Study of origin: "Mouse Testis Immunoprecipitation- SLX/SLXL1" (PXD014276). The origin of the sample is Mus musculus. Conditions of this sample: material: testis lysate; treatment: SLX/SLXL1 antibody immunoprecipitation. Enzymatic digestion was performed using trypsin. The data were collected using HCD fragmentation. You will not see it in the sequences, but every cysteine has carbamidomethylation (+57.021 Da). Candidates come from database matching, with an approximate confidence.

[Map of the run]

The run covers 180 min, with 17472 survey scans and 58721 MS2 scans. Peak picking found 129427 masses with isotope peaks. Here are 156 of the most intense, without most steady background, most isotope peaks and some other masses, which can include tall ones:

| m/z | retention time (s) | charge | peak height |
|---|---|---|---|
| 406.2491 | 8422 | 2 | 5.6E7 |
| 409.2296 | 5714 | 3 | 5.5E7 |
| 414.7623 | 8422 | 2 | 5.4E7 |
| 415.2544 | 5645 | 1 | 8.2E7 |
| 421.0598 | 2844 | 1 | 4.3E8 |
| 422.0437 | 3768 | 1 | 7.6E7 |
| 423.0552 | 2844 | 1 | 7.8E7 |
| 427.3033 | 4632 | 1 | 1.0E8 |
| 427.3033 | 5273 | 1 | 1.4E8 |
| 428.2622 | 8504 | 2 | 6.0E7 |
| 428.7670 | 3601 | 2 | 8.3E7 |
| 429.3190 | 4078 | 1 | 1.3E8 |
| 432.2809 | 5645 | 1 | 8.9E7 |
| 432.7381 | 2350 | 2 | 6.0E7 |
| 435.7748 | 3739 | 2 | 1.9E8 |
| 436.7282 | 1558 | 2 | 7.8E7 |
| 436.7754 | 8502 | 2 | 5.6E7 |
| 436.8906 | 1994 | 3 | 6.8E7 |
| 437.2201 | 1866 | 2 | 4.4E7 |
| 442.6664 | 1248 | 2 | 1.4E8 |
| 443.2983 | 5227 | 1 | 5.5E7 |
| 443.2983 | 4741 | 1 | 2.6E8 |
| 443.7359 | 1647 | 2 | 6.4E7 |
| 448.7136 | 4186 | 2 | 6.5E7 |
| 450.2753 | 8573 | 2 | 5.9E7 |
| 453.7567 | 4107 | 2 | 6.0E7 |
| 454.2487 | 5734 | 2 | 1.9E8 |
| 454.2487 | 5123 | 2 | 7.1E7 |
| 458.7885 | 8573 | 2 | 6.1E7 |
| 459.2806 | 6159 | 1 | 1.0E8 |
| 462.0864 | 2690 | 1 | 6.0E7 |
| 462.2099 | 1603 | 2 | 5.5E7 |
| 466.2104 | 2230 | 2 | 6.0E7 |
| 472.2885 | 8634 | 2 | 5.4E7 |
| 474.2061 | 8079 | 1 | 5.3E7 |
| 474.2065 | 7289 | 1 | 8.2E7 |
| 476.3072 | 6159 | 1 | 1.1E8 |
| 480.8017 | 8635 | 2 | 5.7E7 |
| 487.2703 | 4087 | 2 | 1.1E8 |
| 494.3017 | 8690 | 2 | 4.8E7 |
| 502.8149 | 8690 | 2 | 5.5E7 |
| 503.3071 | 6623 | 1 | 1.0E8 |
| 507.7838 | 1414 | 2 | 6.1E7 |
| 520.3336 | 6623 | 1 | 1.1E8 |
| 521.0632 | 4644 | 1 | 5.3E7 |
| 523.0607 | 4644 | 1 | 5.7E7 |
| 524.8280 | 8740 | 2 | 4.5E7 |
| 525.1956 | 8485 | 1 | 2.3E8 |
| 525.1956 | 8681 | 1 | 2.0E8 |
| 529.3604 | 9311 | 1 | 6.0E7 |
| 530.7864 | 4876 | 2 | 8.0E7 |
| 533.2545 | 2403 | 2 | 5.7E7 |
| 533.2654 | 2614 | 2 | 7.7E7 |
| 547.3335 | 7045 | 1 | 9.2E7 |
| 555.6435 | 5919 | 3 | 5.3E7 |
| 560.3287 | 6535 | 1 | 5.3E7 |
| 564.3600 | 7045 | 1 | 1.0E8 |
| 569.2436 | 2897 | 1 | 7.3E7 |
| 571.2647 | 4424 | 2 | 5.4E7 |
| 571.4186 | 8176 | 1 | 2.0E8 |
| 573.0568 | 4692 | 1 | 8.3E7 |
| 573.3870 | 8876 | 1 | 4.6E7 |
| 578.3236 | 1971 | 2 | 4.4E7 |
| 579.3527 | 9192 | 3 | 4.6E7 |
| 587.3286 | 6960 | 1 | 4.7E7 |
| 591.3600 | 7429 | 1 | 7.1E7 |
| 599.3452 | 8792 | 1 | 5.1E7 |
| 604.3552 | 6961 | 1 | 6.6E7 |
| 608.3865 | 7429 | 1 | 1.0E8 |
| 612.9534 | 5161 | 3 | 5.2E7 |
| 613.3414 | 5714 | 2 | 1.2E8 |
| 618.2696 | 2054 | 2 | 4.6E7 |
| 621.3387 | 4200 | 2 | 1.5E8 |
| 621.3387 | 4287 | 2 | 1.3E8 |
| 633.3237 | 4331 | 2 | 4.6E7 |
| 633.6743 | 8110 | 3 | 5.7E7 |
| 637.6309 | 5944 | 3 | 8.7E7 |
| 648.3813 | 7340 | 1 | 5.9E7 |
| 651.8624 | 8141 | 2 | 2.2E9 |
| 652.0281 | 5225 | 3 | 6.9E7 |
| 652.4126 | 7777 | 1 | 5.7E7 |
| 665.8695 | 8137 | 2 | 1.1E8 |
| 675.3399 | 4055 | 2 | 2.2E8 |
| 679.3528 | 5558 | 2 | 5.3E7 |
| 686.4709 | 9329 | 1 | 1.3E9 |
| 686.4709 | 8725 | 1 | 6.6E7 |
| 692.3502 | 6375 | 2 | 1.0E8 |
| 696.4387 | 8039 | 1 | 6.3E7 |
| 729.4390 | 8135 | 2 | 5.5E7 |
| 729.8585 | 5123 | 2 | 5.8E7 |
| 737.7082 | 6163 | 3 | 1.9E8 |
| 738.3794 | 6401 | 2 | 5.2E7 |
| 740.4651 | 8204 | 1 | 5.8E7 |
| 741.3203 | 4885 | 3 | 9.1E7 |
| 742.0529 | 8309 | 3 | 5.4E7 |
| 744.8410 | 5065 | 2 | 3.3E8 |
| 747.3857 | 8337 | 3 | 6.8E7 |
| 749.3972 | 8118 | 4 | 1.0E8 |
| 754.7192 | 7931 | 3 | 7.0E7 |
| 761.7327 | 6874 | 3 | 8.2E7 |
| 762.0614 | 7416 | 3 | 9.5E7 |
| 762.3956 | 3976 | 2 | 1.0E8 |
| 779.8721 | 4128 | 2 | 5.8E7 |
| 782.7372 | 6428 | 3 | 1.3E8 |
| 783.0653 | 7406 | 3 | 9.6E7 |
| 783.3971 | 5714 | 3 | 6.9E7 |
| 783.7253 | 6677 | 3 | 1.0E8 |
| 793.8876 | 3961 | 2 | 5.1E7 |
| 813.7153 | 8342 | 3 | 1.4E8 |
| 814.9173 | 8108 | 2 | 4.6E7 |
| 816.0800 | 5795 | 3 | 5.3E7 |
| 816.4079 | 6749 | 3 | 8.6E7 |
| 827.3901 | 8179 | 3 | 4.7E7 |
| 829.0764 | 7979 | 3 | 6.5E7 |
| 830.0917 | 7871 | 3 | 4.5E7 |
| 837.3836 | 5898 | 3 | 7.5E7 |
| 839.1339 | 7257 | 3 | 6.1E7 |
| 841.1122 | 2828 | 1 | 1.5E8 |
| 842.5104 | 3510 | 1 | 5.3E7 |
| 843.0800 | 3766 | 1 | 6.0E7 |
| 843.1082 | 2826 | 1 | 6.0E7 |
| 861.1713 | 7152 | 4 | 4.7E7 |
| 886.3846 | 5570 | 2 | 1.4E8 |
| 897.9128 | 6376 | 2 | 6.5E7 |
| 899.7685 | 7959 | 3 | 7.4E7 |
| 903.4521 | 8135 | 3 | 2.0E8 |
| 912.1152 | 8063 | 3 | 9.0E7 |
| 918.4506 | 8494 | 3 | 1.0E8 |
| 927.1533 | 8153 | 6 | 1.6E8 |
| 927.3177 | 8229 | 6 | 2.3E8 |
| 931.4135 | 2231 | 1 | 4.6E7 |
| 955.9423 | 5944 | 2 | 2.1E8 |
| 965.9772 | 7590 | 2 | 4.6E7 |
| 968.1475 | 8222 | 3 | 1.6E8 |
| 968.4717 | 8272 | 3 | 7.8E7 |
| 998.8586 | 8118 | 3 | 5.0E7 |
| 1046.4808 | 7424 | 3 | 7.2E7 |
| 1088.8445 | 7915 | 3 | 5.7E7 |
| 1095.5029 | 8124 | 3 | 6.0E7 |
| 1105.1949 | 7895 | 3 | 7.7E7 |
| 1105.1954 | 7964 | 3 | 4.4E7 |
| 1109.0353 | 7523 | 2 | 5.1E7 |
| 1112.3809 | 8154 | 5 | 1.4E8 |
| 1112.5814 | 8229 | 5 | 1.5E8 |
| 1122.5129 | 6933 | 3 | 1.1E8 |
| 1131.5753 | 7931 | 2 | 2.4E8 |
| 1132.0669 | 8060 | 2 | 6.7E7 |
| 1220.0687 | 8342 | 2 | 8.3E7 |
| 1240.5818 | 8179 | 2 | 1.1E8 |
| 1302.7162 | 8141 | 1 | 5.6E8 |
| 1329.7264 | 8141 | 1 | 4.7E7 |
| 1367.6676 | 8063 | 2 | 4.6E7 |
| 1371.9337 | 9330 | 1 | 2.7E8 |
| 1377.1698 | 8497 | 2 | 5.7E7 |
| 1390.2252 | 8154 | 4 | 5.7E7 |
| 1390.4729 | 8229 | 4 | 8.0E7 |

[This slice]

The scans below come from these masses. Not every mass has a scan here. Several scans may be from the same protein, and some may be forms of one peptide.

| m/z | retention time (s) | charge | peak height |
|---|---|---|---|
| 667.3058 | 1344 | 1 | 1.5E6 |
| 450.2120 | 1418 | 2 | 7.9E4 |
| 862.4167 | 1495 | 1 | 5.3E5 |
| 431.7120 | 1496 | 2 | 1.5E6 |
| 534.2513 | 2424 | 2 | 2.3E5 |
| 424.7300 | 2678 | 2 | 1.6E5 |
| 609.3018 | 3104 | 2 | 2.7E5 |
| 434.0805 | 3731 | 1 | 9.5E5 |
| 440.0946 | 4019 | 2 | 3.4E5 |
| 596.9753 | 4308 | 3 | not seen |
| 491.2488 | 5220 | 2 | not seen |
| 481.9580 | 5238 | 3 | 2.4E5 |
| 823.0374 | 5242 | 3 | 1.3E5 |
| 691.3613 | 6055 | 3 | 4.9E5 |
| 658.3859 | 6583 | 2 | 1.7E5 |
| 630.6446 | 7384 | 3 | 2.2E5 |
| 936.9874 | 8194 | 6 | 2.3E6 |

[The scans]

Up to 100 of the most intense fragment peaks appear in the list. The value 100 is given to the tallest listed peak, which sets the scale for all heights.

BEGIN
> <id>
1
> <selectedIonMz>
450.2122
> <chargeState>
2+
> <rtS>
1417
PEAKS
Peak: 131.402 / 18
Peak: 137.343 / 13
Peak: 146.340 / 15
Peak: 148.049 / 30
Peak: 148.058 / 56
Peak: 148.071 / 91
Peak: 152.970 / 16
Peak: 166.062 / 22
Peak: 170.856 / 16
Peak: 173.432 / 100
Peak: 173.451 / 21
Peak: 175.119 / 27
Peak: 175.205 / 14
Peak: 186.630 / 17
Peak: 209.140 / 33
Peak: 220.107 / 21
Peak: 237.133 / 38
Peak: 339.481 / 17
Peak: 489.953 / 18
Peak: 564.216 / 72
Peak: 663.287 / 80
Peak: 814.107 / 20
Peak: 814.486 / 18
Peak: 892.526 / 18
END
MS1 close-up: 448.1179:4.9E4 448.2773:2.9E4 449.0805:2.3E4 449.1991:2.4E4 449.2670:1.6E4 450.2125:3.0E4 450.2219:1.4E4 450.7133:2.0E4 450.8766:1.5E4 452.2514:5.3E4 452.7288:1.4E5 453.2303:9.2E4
Peptide call: VHVGGCDR
Confidence in the match: 0.90
Also possible: none in contention
Protein: Thioredoxin reductase 3 (Txnrd3, Q99MD6)
Explained peaks: 175.119 is y1+, 564.216 is y5+, 663.287 is y6+, 237.133 is b2+, 209.140 is a2+

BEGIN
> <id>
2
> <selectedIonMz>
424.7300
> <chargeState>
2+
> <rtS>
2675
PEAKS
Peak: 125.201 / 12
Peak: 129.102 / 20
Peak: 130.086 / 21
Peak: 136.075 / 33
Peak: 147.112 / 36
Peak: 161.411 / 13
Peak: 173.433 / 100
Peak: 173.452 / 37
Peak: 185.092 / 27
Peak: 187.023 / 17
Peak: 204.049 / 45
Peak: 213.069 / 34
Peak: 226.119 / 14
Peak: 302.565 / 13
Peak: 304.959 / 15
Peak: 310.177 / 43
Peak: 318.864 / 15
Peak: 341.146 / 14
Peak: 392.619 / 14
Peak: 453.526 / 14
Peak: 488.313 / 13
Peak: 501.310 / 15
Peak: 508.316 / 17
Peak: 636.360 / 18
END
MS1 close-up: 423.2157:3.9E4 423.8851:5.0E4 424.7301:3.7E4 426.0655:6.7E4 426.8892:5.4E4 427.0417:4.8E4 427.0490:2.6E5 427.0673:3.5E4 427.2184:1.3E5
Peptide call: DPQVVYK
Confidence in the match: 0.90
Also possible: none in contention
Protein: Phosphatidate cytidylyltransferase, mitochondrial (Tamm41, Q3TUH1)
Explained peaks: 147.112 is y1+, 310.177 is y2+, 508.316 is y4+, 636.360 is y5+, 341.146 is b3+, 129.102 is y1-H2O+, 130.086 is y1-NH3+, 185.092 is a2+, 136.075 is imm(Y)

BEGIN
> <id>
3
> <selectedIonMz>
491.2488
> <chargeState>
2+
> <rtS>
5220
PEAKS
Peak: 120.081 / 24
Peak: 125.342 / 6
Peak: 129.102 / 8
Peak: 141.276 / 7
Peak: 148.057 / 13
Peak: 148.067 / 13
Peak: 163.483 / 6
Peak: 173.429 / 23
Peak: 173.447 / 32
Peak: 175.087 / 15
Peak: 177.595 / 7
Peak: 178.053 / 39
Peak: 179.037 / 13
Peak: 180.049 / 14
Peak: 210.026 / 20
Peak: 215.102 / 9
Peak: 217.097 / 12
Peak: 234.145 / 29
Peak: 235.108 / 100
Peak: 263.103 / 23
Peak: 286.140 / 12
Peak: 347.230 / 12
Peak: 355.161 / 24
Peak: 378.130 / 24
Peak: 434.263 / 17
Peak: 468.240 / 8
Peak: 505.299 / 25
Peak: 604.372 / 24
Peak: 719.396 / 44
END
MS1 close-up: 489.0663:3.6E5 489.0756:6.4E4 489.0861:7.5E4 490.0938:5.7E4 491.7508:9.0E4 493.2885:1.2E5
Peptide call: DFDVASISK
Confidence in the match: 0.99
Also possible: none in contention
Protein: Kinesin-like protein KIF9 (Kif9, Q9WV04)
Explained peaks: 234.145 is y2+, 347.230 is y3+, 434.263 is y4+, 505.299 is y5+, 604.372 is y6+, 719.396 is y7+, 263.103 is b2+, 378.130 is b3+, 129.102 is y1-H2O+, 235.108 is a2+, 215.102 is int DV, 286.140 is int DVA, 120.081 is imm(F)

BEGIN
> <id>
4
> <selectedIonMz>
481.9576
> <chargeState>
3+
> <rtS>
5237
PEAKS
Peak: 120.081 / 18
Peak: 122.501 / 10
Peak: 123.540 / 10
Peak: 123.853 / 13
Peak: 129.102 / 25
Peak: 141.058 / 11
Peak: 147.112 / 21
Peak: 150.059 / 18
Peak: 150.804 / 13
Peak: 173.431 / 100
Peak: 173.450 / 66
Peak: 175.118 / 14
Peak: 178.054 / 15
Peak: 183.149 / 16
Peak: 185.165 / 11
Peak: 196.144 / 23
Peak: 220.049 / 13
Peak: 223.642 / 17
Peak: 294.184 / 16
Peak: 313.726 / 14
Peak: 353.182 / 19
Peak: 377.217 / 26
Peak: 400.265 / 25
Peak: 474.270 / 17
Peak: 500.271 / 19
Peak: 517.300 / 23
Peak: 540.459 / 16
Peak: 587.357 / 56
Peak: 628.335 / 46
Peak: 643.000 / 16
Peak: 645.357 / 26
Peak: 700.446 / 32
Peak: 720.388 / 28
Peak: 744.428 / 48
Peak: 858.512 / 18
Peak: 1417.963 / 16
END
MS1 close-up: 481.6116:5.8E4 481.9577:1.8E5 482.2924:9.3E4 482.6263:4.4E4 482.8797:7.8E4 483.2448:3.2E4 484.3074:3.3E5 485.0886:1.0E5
Peptide call: KFTPILVQQLEK
Confidence in the match: 0.99
Also possible: none in contention
Protein: Thioredoxin reductase 3 (Txnrd3, Q99MD6)
Explained peaks: 147.112 is y1+, 517.300 is y4+, 645.357 is y5+, 744.428 is y6+, 377.217 is b3+, 474.270 is b4+, 587.357 is b5+, 294.184 is b5++, 700.446 is b6+, 400.265 is b7++, 129.102 is y1-H2O+, 500.271 is y4-NH3+, 628.335 is y5-NH3+, 120.081 is imm(F)

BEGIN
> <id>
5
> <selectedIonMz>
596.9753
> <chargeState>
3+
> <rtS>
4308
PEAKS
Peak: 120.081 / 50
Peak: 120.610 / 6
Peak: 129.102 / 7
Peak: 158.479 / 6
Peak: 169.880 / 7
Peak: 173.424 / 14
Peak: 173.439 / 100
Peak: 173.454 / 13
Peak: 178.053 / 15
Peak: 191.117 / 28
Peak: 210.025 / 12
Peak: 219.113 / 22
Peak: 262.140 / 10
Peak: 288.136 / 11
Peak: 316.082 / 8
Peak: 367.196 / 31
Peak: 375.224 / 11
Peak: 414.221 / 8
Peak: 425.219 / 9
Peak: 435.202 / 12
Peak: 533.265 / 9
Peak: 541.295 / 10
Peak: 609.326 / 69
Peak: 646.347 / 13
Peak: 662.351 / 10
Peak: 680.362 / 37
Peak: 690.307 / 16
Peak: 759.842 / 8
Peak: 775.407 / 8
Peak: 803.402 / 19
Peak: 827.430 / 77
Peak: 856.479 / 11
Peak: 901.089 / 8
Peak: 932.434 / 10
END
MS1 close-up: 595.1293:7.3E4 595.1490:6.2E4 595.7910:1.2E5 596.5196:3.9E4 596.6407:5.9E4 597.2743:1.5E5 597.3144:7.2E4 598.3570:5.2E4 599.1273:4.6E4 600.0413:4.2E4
Peptide call: ERETSSIEPLISDSPK at M+1
Confidence in the match: 0.85
Also possible: none in contention
Protein: Kinesin-like protein KIF9 (Kif9, Q9WV04)
Explained peaks: 533.265 is y5+, 646.347 is y6+, 856.479 is y8+, 690.307 is b6+, 803.402 is b7+, 932.434 is b8+, 129.102 is y1-H2O+, 541.295 is y10-NH3++

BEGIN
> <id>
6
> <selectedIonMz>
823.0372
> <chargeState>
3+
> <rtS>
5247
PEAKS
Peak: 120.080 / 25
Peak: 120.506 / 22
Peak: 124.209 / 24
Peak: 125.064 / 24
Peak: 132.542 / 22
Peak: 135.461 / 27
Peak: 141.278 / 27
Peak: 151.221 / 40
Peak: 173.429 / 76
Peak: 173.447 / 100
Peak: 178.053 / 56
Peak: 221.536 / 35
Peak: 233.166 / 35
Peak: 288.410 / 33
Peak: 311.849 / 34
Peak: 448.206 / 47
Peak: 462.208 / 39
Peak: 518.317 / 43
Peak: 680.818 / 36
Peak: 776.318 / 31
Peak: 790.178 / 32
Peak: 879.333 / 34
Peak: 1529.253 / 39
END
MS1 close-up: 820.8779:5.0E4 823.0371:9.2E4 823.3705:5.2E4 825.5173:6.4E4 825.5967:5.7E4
Peptide call: none found

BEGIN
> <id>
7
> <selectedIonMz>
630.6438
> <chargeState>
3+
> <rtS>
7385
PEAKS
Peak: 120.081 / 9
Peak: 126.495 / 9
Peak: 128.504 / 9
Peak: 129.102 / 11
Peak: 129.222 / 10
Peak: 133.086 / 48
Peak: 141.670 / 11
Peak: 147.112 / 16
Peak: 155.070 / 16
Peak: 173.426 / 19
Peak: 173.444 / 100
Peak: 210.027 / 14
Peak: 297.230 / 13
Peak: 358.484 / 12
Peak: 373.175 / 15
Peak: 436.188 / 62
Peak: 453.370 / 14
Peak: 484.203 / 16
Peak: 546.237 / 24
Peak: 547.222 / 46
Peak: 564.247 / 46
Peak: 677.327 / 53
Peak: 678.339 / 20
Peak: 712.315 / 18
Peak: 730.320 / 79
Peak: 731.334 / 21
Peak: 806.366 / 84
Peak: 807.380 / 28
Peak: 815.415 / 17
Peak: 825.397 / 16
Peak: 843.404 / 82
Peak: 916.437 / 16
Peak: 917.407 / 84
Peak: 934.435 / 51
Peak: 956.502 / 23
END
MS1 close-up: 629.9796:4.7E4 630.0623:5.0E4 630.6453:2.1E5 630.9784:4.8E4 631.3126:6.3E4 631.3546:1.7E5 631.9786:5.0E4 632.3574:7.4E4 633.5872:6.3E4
Peptide call: DKEVEELLQEIQCEK
Confidence in the match: 0.99
Also possible: none in contention
Protein: Outer dense fiber protein 2 (Odf2, A3KGV1)
Explained peaks: 147.112 is y1+, 436.188 is y3+, 564.247 is y4+, 677.327 is y5+, 806.366 is y6+, 934.435 is y7+, 373.175 is b3+, 730.320 is b6+, 843.404 is b7+, 956.502 is b8+, 129.102 is y1-H2O+, 546.237 is y4-H2O+, 547.222 is y4-NH3+, 916.437 is y7-H2O+, 917.407 is y7-NH3+, 712.315 is b6-H2O+, 825.397 is b7-H2O+, 815.415 is a7+

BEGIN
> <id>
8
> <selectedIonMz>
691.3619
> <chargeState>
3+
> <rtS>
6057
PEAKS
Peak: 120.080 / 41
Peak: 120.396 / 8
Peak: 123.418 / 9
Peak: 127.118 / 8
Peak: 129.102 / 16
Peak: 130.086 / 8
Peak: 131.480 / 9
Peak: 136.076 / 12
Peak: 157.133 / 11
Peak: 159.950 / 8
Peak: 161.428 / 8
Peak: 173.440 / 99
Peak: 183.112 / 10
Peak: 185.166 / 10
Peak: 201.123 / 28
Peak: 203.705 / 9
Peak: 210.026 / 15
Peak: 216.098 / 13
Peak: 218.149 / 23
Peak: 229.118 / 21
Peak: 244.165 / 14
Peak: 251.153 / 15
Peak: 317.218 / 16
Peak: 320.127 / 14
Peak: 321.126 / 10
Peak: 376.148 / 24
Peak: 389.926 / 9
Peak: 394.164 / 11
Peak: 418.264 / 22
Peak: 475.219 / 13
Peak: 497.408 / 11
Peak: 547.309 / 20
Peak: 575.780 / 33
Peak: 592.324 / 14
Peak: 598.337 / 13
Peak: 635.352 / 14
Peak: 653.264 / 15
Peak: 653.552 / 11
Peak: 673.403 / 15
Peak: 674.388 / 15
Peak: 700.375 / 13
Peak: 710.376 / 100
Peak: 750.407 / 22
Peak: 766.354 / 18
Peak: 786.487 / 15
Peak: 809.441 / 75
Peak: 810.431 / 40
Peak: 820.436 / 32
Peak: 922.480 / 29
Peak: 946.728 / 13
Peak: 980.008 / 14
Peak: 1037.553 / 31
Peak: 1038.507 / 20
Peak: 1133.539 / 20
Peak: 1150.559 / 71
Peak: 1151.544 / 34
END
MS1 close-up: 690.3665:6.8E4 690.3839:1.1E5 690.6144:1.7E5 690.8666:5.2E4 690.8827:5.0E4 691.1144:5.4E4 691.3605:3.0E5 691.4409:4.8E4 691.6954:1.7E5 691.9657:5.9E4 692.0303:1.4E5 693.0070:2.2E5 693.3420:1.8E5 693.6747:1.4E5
Peptide call: LDGVLHNASQDLVYETVAK
Confidence in the match: 0.99
Also possible: none in contention
Protein: Kinesin-like protein KIF9 (Kif9, Q9WV04)
Explained peaks: 218.149 is y2+, 317.218 is y3+, 418.264 is y4+, 547.309 is y5+, 710.376 is y6+, 809.441 is y7+, 1037.553 is y9+, 922.480 is y17++, 980.008 is y18++, 229.118 is b2+, 635.352 is b6+, 820.436 is b8+, 1150.559 is b11+, 575.780 is b11++, 129.102 is y1-H2O+, 130.086 is y1-NH3+, 1133.539 is b11-NH3+, 201.123 is a2+, 216.098 is int SQ, 251.153 is int LH, 376.148 is int YET-H2O, 394.164 is int YET, 136.076 is imm(Y)

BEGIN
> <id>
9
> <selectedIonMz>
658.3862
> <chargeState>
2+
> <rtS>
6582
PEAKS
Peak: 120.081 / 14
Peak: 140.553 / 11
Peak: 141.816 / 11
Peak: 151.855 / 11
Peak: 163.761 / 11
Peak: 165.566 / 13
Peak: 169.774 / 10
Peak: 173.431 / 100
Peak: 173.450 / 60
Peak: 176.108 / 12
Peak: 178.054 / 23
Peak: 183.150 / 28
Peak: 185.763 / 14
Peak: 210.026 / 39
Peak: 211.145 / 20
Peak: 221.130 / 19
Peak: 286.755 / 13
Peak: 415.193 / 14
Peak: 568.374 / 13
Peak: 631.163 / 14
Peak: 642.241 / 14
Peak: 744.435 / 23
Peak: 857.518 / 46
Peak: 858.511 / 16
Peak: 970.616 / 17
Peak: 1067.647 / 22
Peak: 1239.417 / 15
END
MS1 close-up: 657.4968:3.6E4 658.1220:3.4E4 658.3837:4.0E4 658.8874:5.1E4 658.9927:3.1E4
Peptide call: FTPILVQQLEK
Confidence in the match: 0.90
Also possible: none in contention
Protein: Thioredoxin reductase 3 (Txnrd3, Q99MD6)
Explained peaks: 744.435 is y6+, 857.518 is y7+, 1067.647 is y9+, 221.130 is a2+, 120.081 is imm(F)

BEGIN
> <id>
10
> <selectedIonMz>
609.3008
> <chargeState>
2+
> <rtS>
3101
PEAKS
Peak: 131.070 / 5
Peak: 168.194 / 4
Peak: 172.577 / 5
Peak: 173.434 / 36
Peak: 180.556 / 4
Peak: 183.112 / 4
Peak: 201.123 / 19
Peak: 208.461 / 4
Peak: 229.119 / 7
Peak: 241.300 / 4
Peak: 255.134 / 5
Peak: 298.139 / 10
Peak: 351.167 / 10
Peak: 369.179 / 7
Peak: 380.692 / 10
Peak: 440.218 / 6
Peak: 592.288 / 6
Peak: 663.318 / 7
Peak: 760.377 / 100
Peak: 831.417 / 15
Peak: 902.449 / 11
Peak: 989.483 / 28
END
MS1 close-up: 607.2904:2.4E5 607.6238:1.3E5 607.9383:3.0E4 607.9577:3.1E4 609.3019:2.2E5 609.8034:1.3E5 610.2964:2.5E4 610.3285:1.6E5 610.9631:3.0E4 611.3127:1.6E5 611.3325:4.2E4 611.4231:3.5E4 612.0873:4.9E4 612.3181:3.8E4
Peptide call: EVSAAPAICSGR
Confidence in the match: 0.99
Also possible: none in contention
Protein: 1700074P13Rik protein (Prss59, Q9D9G7)
Explained peaks: 592.288 is y5+, 663.318 is y6+, 760.377 is y7+, 380.692 is y7++, 831.417 is y8+, 902.449 is y9+, 989.483 is y10+, 229.119 is b2+, 298.139 is b3-H2O+, 369.179 is b4-H2O+, 440.218 is b5-H2O+, 201.123 is a2+

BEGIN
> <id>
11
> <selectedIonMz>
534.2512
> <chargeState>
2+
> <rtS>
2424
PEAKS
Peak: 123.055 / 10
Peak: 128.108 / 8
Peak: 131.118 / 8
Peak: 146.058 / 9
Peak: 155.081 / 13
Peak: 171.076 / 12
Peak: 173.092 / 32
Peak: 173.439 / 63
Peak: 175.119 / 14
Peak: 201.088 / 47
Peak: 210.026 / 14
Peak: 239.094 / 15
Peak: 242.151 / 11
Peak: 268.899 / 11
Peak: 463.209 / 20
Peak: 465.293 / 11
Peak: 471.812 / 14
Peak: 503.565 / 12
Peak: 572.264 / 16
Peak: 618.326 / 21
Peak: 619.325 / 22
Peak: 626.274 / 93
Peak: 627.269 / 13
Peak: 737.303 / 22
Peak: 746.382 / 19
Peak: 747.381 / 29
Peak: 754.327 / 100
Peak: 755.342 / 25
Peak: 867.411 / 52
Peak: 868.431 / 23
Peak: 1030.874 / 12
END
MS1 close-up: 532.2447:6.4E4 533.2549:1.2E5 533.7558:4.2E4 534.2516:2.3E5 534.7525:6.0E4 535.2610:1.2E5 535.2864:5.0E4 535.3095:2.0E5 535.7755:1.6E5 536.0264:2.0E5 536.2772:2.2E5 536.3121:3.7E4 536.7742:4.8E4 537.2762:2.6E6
Peptide call: AEIQYCQR
Confidence in the match: 0.99
Also possible: none in contention
Protein: Kinesin-like protein KIF9 (Kif9, Q9WV04)
Explained peaks: 175.119 is y1+, 463.209 is y3+, 626.274 is y4+, 754.327 is y5+, 867.411 is y6+, 201.088 is b2+, 737.303 is y5-NH3+, 173.092 is a2+, 242.151 is int IQ

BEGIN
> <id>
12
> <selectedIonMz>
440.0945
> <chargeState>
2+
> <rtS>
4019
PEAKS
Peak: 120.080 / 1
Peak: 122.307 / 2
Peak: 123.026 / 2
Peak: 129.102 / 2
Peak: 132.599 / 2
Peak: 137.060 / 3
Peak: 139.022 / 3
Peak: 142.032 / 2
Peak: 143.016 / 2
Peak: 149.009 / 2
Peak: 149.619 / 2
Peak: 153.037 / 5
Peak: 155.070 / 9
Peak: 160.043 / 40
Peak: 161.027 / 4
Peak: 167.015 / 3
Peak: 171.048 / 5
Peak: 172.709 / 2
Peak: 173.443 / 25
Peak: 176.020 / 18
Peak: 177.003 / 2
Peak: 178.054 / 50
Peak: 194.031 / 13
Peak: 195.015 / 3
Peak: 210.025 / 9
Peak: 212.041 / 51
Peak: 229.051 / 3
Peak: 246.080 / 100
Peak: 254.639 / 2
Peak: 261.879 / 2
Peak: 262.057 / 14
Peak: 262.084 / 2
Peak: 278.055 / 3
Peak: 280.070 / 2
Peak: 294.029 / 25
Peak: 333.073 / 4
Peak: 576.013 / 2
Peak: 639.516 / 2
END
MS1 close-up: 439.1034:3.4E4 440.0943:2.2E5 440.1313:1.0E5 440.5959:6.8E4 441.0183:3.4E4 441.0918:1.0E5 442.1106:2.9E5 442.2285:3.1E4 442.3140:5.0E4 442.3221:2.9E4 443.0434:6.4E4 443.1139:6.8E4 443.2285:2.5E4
Peptide call: none found

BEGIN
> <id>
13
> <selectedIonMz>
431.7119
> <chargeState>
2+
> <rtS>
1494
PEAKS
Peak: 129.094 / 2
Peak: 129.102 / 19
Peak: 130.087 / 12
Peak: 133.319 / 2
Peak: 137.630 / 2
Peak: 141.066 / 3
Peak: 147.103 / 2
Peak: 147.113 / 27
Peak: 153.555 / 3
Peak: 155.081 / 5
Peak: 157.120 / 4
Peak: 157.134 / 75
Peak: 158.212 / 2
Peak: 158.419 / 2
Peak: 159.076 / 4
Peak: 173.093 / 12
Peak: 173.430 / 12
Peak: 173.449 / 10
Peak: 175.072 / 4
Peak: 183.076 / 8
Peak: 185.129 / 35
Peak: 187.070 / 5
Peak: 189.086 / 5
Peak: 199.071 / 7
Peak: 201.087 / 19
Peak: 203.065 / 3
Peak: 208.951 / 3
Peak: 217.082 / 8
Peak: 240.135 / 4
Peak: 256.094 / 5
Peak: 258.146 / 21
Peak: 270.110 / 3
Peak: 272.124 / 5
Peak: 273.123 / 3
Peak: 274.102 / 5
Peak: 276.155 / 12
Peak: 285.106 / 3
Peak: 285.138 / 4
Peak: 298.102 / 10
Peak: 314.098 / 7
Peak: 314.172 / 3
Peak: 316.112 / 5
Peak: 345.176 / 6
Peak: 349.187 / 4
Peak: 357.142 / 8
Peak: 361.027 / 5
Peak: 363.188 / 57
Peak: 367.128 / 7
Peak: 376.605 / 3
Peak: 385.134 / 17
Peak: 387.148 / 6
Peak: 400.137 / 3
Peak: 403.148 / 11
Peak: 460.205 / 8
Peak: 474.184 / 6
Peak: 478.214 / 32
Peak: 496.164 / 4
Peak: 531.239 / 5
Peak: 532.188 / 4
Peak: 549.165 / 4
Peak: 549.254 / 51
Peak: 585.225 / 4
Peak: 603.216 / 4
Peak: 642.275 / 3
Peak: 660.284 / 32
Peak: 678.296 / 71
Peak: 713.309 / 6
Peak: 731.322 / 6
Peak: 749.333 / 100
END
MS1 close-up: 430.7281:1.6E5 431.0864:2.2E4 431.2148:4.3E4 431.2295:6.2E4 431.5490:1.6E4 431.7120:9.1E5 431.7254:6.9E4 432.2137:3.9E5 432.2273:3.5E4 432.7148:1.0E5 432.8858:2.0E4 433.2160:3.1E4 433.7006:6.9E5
Peptide call: LAEADSEK
Confidence in the match: 0.99
Also possible: none in contention
Protein: Outer dense fiber protein 2 (Odf2, A3KGV1)
Explained peaks: 147.113 is y1+, 276.155 is y2+, 363.188 is y3+, 478.214 is y4+, 549.254 is y5+, 678.296 is y6+, 749.333 is y7+, 185.129 is b2+, 314.172 is b3+, 129.102 is y1-H2O+, 130.087 is y1-NH3+, 258.146 is y2-H2O+, 345.176 is y3-H2O+, 460.205 is y4-H2O+, 531.239 is y5-H2O+, 660.284 is y6-H2O+, 731.322 is y7-H2O+, 157.134 is a2+, 159.076 is int AD-CO, 173.093 is int AE-CO, 175.072 is int DS-CO, 183.076 is int AE-H2O, 187.070 is int AD, 189.086 is int SE-CO, 199.071 is int SE-H2O, 201.087 is int AE, 203.065 is int DS, 217.082 is int SE, 256.094 is int ADS-H2O, 272.124 is int AEA, 274.102 is int ADS, 298.102 is int EAD-H2O, 316.112 is int EAD, 403.148 is int EADS

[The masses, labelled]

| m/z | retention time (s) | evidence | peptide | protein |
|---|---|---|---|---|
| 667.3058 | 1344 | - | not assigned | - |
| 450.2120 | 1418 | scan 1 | VHVGGCDR | Txnrd3 |
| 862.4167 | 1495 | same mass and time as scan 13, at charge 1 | LAEADSEK | Odf2 |
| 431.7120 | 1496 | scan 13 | LAEADSEK | Odf2 |
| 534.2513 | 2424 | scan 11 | AEIQYCQR | Kif9 |
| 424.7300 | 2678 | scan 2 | DPQVVYK | Tamm41 |
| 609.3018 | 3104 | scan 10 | EVSAAPAICSGR | Prss59 |
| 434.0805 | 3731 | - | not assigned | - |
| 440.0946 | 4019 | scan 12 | not assigned | - |
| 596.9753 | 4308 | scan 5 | ERETSSIEPLISDSPK at M+1 | Kif9 |
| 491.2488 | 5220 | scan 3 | DFDVASISK | Kif9 |
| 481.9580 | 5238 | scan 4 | KFTPILVQQLEK | Txnrd3 |
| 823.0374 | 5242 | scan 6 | not assigned | - |
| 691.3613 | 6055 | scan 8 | LDGVLHNASQDLVYETVAK | Kif9 |
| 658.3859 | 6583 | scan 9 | FTPILVQQLEK | Txnrd3 |
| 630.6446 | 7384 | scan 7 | DKEVEELLQEIQCEK | Odf2 |
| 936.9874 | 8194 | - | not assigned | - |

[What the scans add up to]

- Scans 1, 4 and 9: 3 peptides of Thioredoxin reductase 3 (Txnrd3, Q99MD6). These scans cover residues 137-144 and 403-414 of its 652 residues.
- Scans 3, 5, 8 and 11: 4 peptides of Kinesin-like protein KIF9 (Kif9, Q9WV04). These scans cover residues 57-75, 521-529, 548-563 and 682-689 of its 790 residues.
- Scans 7 and 13: 2 peptides of Outer dense fiber protein 2 (Odf2, A3KGV1). These scans cover residues 297-304 and 315-329 of its 830 residues.